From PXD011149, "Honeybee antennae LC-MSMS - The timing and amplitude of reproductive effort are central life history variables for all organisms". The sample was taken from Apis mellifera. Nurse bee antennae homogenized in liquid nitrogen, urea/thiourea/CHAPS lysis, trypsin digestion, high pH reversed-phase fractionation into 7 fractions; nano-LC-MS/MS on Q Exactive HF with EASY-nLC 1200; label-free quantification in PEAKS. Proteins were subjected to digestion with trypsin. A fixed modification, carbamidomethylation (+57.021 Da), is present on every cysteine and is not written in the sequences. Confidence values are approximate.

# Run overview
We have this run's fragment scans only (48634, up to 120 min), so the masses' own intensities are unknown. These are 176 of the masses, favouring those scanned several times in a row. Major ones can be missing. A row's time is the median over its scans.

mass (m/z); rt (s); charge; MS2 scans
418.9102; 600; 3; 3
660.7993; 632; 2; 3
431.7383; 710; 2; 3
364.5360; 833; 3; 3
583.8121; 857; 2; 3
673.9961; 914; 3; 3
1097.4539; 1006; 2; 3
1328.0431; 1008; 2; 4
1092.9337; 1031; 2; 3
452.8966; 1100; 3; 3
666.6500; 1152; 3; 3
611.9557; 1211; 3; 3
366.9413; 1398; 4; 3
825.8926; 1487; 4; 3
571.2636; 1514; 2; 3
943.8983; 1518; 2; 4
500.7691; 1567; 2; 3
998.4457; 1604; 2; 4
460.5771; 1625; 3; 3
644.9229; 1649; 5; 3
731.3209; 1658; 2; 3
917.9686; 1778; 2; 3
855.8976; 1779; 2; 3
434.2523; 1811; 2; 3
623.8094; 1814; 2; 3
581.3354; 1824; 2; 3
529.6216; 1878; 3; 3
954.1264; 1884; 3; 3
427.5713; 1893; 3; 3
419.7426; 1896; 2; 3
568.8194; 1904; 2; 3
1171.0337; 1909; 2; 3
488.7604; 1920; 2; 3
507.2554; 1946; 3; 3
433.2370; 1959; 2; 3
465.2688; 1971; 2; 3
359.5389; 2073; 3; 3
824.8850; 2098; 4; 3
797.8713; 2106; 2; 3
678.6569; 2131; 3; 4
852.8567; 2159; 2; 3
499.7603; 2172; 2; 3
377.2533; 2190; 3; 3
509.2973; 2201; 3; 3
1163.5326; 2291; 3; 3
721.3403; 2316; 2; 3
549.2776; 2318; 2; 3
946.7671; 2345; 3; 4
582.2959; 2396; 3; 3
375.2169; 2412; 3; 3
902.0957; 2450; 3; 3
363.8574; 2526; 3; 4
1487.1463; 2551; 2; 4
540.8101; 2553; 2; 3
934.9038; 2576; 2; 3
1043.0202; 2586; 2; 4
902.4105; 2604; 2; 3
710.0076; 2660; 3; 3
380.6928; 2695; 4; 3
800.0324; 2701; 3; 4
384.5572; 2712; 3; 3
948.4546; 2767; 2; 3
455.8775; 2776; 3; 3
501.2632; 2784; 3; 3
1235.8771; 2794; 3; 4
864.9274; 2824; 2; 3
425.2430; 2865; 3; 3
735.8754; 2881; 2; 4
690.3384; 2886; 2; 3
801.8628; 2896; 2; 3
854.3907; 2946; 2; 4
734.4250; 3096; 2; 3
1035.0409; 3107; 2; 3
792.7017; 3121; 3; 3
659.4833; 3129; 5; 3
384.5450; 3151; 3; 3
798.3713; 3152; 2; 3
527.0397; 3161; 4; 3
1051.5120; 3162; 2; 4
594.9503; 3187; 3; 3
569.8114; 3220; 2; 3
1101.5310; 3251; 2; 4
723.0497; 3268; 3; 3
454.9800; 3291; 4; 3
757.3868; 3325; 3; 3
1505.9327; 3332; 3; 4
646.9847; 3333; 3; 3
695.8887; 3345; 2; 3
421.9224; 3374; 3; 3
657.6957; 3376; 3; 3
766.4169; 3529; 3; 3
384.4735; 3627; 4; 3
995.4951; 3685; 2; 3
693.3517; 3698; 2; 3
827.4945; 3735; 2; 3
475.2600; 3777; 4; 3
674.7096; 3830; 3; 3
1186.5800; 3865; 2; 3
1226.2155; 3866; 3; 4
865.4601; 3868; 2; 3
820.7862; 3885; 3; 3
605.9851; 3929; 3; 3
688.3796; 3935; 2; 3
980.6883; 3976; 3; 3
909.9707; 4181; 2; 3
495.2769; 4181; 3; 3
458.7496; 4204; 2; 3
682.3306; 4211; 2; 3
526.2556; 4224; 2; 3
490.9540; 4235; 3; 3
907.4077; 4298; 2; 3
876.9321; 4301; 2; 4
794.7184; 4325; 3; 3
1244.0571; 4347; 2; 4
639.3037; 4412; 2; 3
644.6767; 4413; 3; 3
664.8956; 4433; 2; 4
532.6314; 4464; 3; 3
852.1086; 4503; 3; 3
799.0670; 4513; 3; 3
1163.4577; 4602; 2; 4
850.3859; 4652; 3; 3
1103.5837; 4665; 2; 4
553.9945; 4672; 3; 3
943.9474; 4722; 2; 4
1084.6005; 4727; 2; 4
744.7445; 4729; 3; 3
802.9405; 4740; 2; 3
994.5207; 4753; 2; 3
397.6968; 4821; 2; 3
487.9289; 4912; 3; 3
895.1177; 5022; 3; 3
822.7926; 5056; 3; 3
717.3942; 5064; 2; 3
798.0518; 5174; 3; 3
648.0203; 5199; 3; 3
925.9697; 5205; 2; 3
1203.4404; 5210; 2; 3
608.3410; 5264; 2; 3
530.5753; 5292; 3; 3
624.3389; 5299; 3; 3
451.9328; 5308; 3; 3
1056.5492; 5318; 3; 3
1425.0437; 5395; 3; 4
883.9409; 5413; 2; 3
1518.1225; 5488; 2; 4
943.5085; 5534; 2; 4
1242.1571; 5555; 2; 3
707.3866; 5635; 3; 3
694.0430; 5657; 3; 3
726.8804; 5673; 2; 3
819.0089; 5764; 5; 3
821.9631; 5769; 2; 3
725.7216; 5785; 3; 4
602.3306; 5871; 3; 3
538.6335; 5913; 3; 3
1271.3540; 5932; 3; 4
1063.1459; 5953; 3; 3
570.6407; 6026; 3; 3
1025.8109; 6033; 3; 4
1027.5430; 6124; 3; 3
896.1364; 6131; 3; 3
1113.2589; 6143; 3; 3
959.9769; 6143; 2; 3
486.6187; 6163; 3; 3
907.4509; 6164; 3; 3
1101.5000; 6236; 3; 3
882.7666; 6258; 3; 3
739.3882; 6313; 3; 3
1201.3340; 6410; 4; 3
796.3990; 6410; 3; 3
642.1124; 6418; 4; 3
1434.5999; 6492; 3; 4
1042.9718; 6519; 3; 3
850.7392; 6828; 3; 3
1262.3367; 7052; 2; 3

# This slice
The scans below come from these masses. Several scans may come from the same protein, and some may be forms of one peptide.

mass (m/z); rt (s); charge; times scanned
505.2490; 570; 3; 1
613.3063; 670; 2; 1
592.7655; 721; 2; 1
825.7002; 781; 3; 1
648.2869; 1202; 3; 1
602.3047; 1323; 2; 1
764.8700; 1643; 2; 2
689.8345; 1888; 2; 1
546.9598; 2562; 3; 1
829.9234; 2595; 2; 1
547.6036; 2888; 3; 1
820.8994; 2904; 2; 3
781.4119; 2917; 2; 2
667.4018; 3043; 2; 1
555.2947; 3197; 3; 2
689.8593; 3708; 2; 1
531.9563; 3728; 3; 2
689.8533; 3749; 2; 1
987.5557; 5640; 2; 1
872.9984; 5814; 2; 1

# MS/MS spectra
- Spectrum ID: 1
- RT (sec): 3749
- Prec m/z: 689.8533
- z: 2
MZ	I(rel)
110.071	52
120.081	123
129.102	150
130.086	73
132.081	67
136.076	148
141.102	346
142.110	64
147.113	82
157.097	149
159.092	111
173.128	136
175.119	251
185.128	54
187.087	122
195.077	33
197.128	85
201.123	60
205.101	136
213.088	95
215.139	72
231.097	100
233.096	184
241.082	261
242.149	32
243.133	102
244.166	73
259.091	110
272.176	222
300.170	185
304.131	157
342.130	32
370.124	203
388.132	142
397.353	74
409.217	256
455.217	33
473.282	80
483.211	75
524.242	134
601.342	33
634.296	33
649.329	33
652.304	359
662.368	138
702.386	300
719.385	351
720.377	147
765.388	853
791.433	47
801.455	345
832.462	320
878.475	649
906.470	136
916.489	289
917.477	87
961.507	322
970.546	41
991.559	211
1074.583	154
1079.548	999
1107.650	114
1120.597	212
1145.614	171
Identified fragments:
175.12: y1
473.28: y4
601.34: y5
702.39: y6
801.46: y7
916.49: y8
1079.55: y9
300.17: b2
272.18: a2
136.08: imm(Y)
159.09: imm(W)
Assignment: LWYDVTQAINR
Posterior probability: 90%
Protein: Oxysterol-binding protein (LOC552573, A0A7M7GQ47)

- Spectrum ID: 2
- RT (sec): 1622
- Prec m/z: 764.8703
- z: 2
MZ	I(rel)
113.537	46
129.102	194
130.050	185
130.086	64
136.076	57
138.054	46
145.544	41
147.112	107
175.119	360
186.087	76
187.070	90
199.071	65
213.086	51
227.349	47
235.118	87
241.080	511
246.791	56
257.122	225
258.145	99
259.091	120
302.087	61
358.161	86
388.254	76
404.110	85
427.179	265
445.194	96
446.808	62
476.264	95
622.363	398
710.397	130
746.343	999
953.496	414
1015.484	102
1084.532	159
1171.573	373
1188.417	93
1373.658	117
Identified fragments:
147.11: y1
388.25: y3
622.36: y5
953.50: y8
1084.53: y9
1171.57: y10
130.05: b1
259.09: b2
358.16: b3
445.19: b4
129.10: y1-H2O
130.09: y1-NH3
258.15: y2-NH3
241.08: b2-H2O
427.18: b4-H2O
235.12: PH internal
Assignment: [+42.0106]-SEVSMTETPHLQK
Posterior probability: 99%
Protein: Prefoldin subunit 5 (411936, A0A7M7R7G8)

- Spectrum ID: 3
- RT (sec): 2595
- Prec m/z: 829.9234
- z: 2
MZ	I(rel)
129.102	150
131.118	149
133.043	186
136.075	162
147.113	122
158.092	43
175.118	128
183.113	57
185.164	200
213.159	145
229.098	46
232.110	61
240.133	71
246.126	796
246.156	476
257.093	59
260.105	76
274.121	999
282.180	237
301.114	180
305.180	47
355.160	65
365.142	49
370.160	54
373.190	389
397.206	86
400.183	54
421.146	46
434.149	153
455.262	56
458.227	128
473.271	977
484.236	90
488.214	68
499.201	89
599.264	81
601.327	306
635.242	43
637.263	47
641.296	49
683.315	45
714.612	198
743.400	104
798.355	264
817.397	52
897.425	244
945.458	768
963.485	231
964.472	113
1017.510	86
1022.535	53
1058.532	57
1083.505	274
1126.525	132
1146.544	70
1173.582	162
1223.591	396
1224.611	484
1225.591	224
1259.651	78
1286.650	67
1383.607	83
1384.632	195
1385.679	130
Identified fragments:
147.11: y1
305.18: y3
473.27: y5
601.33: y7
817.40: y9
945.46: y11
1173.58: y13
1286.65: y14
274.12: b2
373.19: b3
1058.53: b10
129.10: y1-H2O
455.26: y5-H2O
246.13: a2
232.11: CV-CO internal
240.13: APA internal
260.11: CV internal
488.21: CVID internal
133.04: imm(C(cam))
Assignment: LCVIDIGATDGAPAASK
Posterior probability: 99%
Protein: Dihydrolipoyllysine-residue succinyltransferase component of 2-oxoglutarate dehydrogenase complex, mitochondrial (LOC409155, A0A7M7R3D9)
Likely interfering peptide: VLNSYWVAQDSSYK, 2+, precursor 830.40. Ions: b2 213.16, y3 397.21, y4 484.24, y5 599.26, y8 897.43, y9 1083.51

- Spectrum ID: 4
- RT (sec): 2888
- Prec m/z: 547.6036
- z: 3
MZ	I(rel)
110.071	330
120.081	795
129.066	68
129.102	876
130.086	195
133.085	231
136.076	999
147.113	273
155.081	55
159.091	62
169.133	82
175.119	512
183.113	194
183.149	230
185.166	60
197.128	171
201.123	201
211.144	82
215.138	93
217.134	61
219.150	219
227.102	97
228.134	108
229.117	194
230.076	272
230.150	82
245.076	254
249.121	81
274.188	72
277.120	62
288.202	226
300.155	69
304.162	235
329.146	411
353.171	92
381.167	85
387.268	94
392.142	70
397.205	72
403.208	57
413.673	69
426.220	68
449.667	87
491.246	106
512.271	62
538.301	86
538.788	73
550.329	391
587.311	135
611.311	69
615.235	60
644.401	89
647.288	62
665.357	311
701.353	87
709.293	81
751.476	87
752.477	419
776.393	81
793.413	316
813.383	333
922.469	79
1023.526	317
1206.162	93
Identified fragments:
175.12: y1
274.19: y2
387.27: y3
550.33: y4
665.36: y5
793.41: y6
922.47: y7
230.08: b2
329.15: b3
776.39: y6-NH3
491.25: DYIV internal
136.08: imm(Y)
Assignment: NDVVQYEQDYIVR
Posterior probability: 99%
Protein: Oxysterol-binding protein (LOC552573, A0A7M7GQ47)

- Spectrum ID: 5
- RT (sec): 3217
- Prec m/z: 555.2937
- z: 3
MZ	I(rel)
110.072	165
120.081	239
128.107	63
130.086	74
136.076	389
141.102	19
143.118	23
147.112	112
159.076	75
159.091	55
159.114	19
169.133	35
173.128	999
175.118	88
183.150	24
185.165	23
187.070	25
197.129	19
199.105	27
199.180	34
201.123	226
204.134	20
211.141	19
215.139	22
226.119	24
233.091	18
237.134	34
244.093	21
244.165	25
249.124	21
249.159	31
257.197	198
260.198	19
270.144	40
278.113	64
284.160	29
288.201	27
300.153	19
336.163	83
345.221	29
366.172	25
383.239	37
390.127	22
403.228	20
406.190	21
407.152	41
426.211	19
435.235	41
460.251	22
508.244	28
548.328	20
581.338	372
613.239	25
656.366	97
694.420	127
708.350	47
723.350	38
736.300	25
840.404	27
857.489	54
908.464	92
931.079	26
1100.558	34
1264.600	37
Identified fragments:
147.11: y1
383.24: y3
581.34: y5
694.42: y6
857.49: y7
201.12: b2
130.09: y1-NH3
270.14: b3-H2O
1264.60: b11-NH3
173.13: a2
183.15: LP-CO internal
199.11: PT internal
211.14: LP internal
237.13: HV internal
244.09: NE internal
278.11: YN internal
336.16: PTH internal
407.15: YNE internal
435.24: PTHV internal
110.07: imm(H)
136.08: imm(Y)
Assignment: SLSIYNEYLPTHVK
Posterior probability: 99%
Protein: Carboxylic ester hydrolase (B7SW92)

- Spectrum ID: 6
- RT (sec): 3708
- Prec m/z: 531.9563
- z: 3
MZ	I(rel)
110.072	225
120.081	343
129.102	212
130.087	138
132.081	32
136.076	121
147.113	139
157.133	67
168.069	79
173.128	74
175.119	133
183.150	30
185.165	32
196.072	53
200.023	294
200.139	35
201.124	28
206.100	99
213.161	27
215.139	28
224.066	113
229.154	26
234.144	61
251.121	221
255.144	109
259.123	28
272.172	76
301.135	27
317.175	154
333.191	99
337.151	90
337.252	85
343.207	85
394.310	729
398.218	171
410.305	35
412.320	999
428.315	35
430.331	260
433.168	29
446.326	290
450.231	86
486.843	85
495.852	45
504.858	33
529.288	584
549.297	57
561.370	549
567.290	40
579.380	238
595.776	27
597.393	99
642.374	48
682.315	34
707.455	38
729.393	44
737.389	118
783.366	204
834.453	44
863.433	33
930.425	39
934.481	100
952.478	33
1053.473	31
Identified fragments:
175.12: y1
272.17: y2
343.21: y3
529.29: y4
642.37: y5
729.39: y6
398.22: b3
737.39: b6
952.48: b8
255.14: y2-NH3
934.48: b8-H2O
110.07: imm(H)
120.08: imm(F)
Assignment: LFHPLEQSIWAPR
Posterior probability: 99%
Protein: Oxysterol-binding protein (LOC552573, A0A7M7GQ47)

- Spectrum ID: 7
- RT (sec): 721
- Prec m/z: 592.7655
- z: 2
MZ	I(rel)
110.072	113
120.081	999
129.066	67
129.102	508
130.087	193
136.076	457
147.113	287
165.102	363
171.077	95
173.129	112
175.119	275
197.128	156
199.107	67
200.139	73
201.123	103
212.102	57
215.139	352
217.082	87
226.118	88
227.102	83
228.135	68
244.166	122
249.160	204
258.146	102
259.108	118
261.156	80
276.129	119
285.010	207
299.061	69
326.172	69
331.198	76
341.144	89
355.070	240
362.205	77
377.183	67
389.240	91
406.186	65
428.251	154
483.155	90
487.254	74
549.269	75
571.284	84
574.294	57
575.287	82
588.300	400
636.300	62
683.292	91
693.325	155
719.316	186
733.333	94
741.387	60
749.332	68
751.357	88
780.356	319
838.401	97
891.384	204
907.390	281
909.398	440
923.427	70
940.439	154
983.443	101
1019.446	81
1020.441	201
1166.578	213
Identified fragments:
147.11: y1
389.24: y3
549.27: y4
636.30: y5
693.33: y6
780.36: y7
909.40: y8
129.10: y1-H2O
130.09: y1-NH3
258.15: y2-H2O
1019.45: y9-H2O
1020.44: y9-NH3
259.11: b2-NH3
377.18: a3
120.08: imm(F)
Assignment: FQESGSCLEK
Posterior probability: 99%
Protein: Prefoldin subunit 5 (411936, A0A7M7R7G8)

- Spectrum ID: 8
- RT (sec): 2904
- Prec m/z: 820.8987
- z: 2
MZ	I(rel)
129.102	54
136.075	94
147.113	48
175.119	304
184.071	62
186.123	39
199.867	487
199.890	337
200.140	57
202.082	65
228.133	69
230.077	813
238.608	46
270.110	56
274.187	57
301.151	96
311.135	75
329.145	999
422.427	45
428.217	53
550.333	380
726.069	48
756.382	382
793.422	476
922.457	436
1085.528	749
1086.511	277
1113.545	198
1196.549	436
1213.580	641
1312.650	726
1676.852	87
Same neutral mass as scan 4, in a different charge state and at about the same time. The peaks in common include that scan's b2, b3, y1, y2, y4, y6 and y7.
Identified fragments:
175.12: y1
274.19: y2
550.33: y4
793.42: y6
922.46: y7
1085.53: y8
1213.58: y9
1312.65: y10
230.08: b2
329.15: b3
428.22: b4
1196.55: y9-NH3
311.14: b3-H2O
202.08: a2
301.15: a3
200.14: VQ-CO internal
228.13: VQ internal
136.08: imm(Y)
Assignment: NDVVQYEQDYIVR
Posterior probability: 99%
Protein: Oxysterol-binding protein (LOC552573, A0A7M7GQ47)

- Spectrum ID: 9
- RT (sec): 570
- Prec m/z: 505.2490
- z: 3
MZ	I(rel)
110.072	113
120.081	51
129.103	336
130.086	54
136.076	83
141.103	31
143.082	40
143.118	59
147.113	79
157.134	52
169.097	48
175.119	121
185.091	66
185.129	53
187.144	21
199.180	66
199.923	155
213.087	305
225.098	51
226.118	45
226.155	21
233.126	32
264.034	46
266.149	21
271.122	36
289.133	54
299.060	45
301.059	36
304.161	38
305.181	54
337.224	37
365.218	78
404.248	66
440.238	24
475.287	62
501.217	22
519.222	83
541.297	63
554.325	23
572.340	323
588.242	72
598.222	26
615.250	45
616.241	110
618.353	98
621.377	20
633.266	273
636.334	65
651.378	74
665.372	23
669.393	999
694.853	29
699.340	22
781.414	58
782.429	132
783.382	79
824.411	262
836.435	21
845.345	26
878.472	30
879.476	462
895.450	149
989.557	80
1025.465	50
Identified fragments:
147.11: y1
305.18: y3
404.25: y4
475.29: y5
572.34: y6
669.39: y7
289.13: b2
519.22: b4
633.27: b5
845.35: b7
129.10: y1-H2O
130.09: y1-NH3
554.33: y6-H2O
651.38: y7-H2O
271.12: b2-H2O
501.22: b4-H2O
615.25: b5-H2O
616.24: b5-NH3
266.15: PPA internal
365.22: PPAV internal
Assignment: CKTENPDPPAVGTK
Posterior probability: 99%
Protein: Carboxylic ester hydrolase (B7SW92)

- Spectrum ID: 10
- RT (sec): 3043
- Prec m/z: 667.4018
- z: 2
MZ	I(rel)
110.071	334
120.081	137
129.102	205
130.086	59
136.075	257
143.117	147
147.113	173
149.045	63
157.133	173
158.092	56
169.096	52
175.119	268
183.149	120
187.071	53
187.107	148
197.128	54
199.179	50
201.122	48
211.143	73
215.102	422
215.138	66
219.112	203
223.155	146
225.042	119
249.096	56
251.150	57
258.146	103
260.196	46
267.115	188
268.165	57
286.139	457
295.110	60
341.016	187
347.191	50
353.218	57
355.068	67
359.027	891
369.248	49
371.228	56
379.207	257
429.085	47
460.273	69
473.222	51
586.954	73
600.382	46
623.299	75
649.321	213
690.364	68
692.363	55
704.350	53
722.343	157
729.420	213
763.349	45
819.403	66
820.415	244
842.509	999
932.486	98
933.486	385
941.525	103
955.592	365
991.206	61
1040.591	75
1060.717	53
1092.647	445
Identified fragments:
175.12: y1
600.38: y5
729.42: y6
842.51: y7
955.59: y8
1092.65: y9
379.21: b3
158.09: y1-NH3
110.07: imm(H)
Assignment: IQHILEQLAIR
Posterior probability: 99%
Protein: Oxysterol-binding protein (LOC552573, A0A7M7GQ47)
Likely interfering peptide: VDAIIETELAEK, 2+, precursor 665.86. Ions: y1 147.11, b2 215.10, b3 286.14, y3 347.19, y4 460.27, y6 690.36, y7 819.40, y8 932.49

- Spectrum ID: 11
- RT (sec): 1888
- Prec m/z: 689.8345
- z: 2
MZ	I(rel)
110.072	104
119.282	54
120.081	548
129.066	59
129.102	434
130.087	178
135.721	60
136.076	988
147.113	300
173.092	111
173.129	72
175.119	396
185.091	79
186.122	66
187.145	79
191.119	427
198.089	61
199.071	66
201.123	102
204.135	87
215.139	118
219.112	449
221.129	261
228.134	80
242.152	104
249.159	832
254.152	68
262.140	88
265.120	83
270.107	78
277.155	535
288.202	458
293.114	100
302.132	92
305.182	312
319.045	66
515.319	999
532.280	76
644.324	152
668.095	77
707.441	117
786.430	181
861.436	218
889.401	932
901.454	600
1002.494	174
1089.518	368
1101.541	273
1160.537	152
Identified fragments:
175.12: y1
288.20: y2
532.28: y4
889.40: y8
1002.49: y9
1089.52: y10
1160.54: y11
219.11: b2
191.12: a2
242.15: LGA internal
120.08: imm(F)
Assignment: AFASLGANDEDIR
Posterior probability: 99%
Protein: Armadillo repeat-containing protein 8 (LOC726667, A0A7M7MVQ9)

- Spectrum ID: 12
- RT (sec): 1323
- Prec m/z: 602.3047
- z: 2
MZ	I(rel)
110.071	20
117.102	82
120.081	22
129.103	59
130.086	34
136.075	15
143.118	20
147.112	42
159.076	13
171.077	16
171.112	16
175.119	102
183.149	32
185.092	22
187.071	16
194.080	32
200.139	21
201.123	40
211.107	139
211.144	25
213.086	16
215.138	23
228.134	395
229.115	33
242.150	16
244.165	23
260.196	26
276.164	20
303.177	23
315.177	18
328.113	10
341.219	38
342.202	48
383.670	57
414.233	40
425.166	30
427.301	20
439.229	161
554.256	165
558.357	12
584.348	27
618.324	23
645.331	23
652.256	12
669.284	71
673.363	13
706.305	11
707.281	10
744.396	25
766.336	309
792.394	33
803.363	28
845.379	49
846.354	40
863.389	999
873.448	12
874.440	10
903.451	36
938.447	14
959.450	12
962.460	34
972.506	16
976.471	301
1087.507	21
Identified fragments:
175.12: y1
276.16: y2
439.23: y3
554.26: y4
669.28: y5
766.34: y6
383.67: y6++
863.39: y7
976.47: y8
228.13: b2
341.22: b3
652.26: y5-NH3
845.38: y7-H2O
846.35: y7-NH3
959.45: y8-NH3
1087.51: y9-NH3
211.11: b2-NH3
200.14: a2
183.15: LP-CO internal
185.09: PD-CO internal
211.14: LP internal
213.09: PD internal
242.15: QL internal
328.11: PDD internal
425.17: PPDD internal
136.08: imm(Y)
Assignment: VQLPPDDYTR
Posterior probability: 99%
Protein: Dihydrolipoyllysine-residue succinyltransferase component of 2-oxoglutarate dehydrogenase complex, mitochondrial (LOC409155, A0A7M7R3D9)

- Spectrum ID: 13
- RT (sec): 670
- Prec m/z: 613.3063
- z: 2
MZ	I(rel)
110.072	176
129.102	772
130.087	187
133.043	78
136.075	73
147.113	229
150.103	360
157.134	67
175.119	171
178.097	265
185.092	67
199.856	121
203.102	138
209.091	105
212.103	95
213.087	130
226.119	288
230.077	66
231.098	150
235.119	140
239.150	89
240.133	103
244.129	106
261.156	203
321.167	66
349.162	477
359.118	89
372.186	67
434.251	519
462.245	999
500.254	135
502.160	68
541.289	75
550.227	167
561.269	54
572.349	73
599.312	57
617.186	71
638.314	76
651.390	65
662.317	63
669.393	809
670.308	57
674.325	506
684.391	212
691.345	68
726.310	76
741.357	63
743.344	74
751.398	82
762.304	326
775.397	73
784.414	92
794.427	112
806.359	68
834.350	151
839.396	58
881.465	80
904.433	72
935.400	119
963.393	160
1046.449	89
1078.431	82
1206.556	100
Relative to scan 9, the neutral mass is about 288.13 Da lighter. Recurring here: scan 9's y1, y6 and y7. Moved by the same mass: scan 9's b4 to 231.10 (b2 here).
Identified fragments:
147.11: y1
572.35: y6
669.39: y7
784.41: y8
881.47: y9
231.10: b2
129.10: y1-H2O
130.09: y1-NH3
651.39: y7-H2O
213.09: b2-H2O
203.10: a2
Assignment: TENPDPPAVGTK
Posterior probability: 99%
Protein: Carboxylic ester hydrolase (B7SW92)

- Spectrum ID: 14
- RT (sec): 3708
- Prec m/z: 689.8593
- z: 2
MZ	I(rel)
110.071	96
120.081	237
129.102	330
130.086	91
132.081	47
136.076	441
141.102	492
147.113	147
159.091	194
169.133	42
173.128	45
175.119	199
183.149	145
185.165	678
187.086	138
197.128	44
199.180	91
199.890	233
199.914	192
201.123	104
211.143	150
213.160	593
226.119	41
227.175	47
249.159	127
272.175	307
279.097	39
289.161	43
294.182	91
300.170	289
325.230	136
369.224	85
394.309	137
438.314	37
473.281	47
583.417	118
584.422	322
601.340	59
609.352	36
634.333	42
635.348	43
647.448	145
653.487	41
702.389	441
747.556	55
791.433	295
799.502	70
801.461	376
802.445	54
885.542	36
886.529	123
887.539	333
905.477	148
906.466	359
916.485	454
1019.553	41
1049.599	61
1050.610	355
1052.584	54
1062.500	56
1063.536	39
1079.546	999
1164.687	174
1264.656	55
Same precursor as scan 1. The peaks in common include scan 1's b2, y1, y4, y5, y6, y7, y8 and y9.
Identified fragments:
175.12: y1
289.16: y2
473.28: y4
601.34: y5
702.39: y6
801.46: y7
916.49: y8
1079.55: y9
300.17: b2
272.18: a2
136.08: imm(Y)
159.09: imm(W)
Assignment: LWYDVTQAINR
Posterior probability: 99%
Protein: Oxysterol-binding protein (LOC552573, A0A7M7GQ47)

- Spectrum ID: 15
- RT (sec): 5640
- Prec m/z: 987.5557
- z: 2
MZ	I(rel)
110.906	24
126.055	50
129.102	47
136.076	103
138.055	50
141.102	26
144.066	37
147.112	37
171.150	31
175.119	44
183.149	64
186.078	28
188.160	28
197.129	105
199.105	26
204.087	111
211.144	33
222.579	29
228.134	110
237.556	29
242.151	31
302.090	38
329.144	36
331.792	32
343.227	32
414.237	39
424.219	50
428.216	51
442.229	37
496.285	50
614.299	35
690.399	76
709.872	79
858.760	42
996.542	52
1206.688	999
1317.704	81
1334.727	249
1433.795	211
Identified fragments:
175.12: y1
996.54: y8
1206.69: y10
1334.73: y11
1433.80: y12
442.23: b5
1317.70: y11-NH3
424.22: b5-H2O
183.15: PL-CO internal
199.11: PT internal
211.14: PL internal
228.13: VQ internal
242.15: AIG internal
136.08: imm(Y)
Assignment: EAIGAVVQPLPTSYLIFR
Posterior probability: 90%
Protein: Oxysterol-binding protein (LOC552573, A0A7M7GQ47)

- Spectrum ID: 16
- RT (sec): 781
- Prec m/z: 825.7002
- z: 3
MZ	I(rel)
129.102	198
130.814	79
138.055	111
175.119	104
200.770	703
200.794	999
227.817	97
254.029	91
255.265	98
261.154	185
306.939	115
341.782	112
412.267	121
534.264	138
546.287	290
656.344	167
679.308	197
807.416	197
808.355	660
Identified fragments: -
Assignment: unidentified

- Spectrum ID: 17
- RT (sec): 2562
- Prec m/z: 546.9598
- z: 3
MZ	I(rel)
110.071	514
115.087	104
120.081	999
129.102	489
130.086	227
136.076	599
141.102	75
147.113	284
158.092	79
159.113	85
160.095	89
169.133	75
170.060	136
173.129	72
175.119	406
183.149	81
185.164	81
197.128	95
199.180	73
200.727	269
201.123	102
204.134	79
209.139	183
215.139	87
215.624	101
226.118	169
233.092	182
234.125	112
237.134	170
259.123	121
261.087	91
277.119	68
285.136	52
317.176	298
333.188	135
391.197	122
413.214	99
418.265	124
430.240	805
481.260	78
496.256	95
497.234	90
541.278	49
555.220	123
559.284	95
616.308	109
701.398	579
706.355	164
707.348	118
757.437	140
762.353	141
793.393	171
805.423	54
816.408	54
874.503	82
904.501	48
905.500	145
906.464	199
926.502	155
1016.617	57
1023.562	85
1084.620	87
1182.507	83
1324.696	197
Identified fragments:
147.11: y1
159.11: y3++
418.27: y4
701.40: y6
926.50: y8
1023.56: y9
391.20: b3
616.31: b5
129.10: y1-H2O
130.09: y1-NH3
201.12: y4-NH3++
793.39: b7-NH3
541.28: precursor-NH3+++
707.35: PPQPWT internal
120.08: imm(F)
Assignment: FKDPQPPQPWTGIK
Posterior probability: 99%
Protein: Carboxylic ester hydrolase (B7SW92)

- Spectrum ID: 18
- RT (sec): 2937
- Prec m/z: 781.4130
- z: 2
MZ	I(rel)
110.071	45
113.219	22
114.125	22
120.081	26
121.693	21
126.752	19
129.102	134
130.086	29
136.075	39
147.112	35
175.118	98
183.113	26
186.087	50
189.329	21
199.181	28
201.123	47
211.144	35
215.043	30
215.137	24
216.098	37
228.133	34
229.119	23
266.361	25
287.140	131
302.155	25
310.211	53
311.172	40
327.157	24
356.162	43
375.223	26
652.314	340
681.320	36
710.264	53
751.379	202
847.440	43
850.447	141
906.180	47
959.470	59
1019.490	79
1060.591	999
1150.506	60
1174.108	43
Identified fragments:
175.12: y1
652.31: y6
751.38: y7
850.45: y8
1060.59: y10
287.14: b2
356.16: b3-H2O
183.11: IS-H2O internal
201.12: IS internal
211.14: PI internal
216.10: SQ internal
310.21: PIV internal
311.17: VPGG internal
110.07: imm(H)
Assignment: [+42.0106]-MISQPIVVPGGEHR
Posterior probability: 90%
Protein: Oxysterol-binding protein (LOC552573, A0A7M7GQ47)

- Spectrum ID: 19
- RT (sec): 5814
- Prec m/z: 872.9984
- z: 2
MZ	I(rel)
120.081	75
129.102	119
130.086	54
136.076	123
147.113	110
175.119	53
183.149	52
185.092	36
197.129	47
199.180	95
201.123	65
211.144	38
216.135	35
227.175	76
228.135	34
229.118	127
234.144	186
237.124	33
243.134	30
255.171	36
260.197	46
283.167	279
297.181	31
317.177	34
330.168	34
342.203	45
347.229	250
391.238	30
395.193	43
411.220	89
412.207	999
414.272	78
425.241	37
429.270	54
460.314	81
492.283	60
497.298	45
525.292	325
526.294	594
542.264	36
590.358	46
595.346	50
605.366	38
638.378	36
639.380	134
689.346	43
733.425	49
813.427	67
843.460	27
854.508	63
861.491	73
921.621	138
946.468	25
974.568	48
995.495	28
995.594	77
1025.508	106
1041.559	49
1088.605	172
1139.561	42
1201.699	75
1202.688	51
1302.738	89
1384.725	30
Identified fragments:
147.11: y1
260.20: y2
391.24: y3
492.28: y4
605.37: y5
733.43: y6
861.49: y7
974.57: y8
1088.61: y9
1201.70: y10
1302.74: y11
229.12: b2
342.20: b3
129.10: y1-H2O
130.09: y1-NH3
843.46: y7-H2O
425.24: b4-H2O
526.29: b5-H2O
639.38: b6-H2O
201.12: a2
330.17: DLT internal
429.27: LTTL internal
Assignment: IDLTTLNLQQLTMLK
Posterior probability: 99%
Protein: Prefoldin subunit 5 (411936, A0A7M7R7G8)

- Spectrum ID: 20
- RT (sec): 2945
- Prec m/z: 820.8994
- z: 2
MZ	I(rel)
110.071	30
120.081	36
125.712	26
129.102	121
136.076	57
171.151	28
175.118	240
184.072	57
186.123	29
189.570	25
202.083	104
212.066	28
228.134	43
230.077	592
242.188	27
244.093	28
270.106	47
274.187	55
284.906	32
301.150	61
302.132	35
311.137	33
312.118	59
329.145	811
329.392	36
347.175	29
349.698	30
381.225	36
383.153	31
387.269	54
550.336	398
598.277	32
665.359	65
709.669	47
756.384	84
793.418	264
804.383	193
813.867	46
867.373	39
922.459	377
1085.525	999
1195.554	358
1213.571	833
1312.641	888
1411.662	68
The same precursor as scan 8. Recurring here: that scan's y1, y2, y4, y6, y7, y8, y9 and y10.
Identified fragments:
175.12: y1
274.19: y2
387.27: y3
550.34: y4
665.36: y5
793.42: y6
922.46: y7
1085.53: y8
1213.57: y9
1312.64: y10
230.08: b2
329.15: b3
212.07: b2-H2O
311.14: b3-H2O
312.12: b3-NH3
202.08: a2
301.15: a3
228.13: VQ internal
244.09: QD internal
136.08: imm(Y)
Assignment: NDVVQYEQDYIVR
Posterior probability: 99%
Protein: Oxysterol-binding protein (LOC552573, A0A7M7GQ47)

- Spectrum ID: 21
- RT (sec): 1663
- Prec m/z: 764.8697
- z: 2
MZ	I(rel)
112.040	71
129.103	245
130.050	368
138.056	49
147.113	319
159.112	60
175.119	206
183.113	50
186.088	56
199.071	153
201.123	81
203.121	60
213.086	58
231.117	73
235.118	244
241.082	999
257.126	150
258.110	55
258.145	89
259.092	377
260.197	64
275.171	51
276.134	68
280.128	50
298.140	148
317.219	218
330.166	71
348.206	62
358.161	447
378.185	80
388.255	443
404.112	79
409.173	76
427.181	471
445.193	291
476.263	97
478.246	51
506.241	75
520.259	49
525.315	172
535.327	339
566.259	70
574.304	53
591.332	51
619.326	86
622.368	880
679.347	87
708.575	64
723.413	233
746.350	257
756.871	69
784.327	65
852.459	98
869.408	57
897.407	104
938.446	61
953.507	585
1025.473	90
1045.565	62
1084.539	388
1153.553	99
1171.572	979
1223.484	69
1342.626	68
Same precursor as scan 2. Recurring here: that scan's b3, b4, y1, y3, y5, y8, y9 and y10.
Identified fragments:
147.11: y1
275.17: y2
388.26: y3
525.32: y4
622.37: y5
723.41: y6
852.46: y7
953.51: y8
1084.54: y9
1171.57: y10
130.05: b1
259.09: b2
358.16: b3
445.19: b4
129.10: y1-H2O
258.15: y2-NH3
1153.55: y10-H2O
241.08: b2-H2O
427.18: b4-H2O
330.17: a3
235.12: PH internal
476.26: PHLQ internal
Assignment: [+42.0106]-SEVSMTETPHLQK
Posterior probability: 99%
Protein: Prefoldin subunit 5 (411936, A0A7M7R7G8)

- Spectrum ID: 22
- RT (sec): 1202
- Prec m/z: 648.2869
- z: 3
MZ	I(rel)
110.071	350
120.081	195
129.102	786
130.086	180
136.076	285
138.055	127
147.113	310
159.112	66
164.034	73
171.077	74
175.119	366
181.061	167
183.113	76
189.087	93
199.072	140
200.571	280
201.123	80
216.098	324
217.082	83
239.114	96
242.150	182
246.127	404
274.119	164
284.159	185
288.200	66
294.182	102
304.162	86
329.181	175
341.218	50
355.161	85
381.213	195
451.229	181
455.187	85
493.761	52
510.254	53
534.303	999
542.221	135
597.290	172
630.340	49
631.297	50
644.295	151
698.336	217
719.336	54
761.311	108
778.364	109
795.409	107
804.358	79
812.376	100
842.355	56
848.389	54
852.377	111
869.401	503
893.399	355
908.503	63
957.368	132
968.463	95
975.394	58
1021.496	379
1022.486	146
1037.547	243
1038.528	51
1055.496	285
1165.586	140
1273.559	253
Identified fragments:
147.11: y1
294.18: y2
381.21: y3
510.25: y4
597.29: y5
698.34: y6
812.38: y7
869.40: y8
968.46: y9
1055.50: y10
1273.56: y12
216.10: b2
975.39: b9
129.10: y1-H2O
130.09: y1-NH3
852.38: y8-NH3
199.07: b2-NH3
957.37: b9-H2O
455.19: SETH internal
110.07: imm(H)
120.08: imm(F)
Assignment: SQSETHSMSVGNTSESFK
Posterior probability: 99%
Protein: Oxysterol-binding protein (LOC552573, A0A7M7GQ47)

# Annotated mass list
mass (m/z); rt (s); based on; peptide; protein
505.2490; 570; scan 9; CKTENPDPPAVGTK; Carboxylic ester hydrolase (B7SW92)
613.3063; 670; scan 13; TENPDPPAVGTK; Carboxylic ester hydrolase (B7SW92)
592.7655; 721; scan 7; FQESGSCLEK; Prefoldin subunit 5 (A0A7M7R7G8)
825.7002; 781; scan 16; unlabelled; -
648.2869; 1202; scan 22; SQSETHSMSVGNTSESFK; Oxysterol-binding protein (A0A7M7GQ47)
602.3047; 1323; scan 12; VQLPPDDYTR; Dihydrolipoyllysine-residue succinyltransferase component of 2-oxoglutarate dehydrogenase complex, mitochondrial (A0A7M7R3D9)
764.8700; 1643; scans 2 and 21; [+42.0106]-SEVSMTETPHLQK; Prefoldin subunit 5 (A0A7M7R7G8)
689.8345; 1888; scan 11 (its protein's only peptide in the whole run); AFASLGANDEDIR; Armadillo repeat-containing protein 8 (A0A7M7MVQ9) (rests on one peptide)
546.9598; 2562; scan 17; FKDPQPPQPWTGIK; Carboxylic ester hydrolase (B7SW92)
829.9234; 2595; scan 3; LCVIDIGATDGAPAASK; Dihydrolipoyllysine-residue succinyltransferase component of 2-oxoglutarate dehydrogenase complex, mitochondrial (A0A7M7R3D9)
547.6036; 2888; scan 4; NDVVQYEQDYIVR; Oxysterol-binding protein (A0A7M7GQ47)
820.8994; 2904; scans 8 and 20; NDVVQYEQDYIVR; Oxysterol-binding protein (A0A7M7GQ47)
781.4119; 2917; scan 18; [+42.0106]-MISQPIVVPGGEHR; Oxysterol-binding protein (A0A7M7GQ47)
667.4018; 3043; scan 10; IQHILEQLAIR; Oxysterol-binding protein (A0A7M7GQ47)
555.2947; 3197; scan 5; SLSIYNEYLPTHVK; Carboxylic ester hydrolase (B7SW92)
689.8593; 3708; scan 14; LWYDVTQAINR; Oxysterol-binding protein (A0A7M7GQ47)
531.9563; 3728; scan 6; LFHPLEQSIWAPR; Oxysterol-binding protein (A0A7M7GQ47)
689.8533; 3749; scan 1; LWYDVTQAINR; Oxysterol-binding protein (A0A7M7GQ47)
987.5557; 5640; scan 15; EAIGAVVQPLPTSYLIFR; Oxysterol-binding protein (A0A7M7GQ47)
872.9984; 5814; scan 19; IDLTTLNLQQLTMLK; Prefoldin subunit 5 (A0A7M7R7G8)

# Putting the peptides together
- Scans 1, 4, 6, 8, 10, 14, 15, 18, 20 and 22: 7 peptides of Oxysterol-binding protein (LOC552573, A0A7M7GQ47). These scans cover residues 1-32, 227-239, 244-261, 666-676, 735-747 and 849-859 of its 903 residues.
- Scans 2, 7, 19 and 21: 3 peptides of Prefoldin subunit 5 (411936, A0A7M7R7G8). These scans cover residues 2-29 and 53-62 of its 157 residues.
- Scans 3 and 12: 2 peptides of Dihydrolipoyllysine-residue succinyltransferase component of 2-oxoglutarate dehydrogenase complex, mitochondrial (LOC409155, A0A7M7R3D9). These scans cover residues 147-163 and 266-275 of its 512 residues.
- Scans 5, 9, 13 and 17: 4 peptides of Carboxylic ester hydrolase (B7SW92). These scans cover residues 44-57, 329-342 and 449-462 of its 527 residues.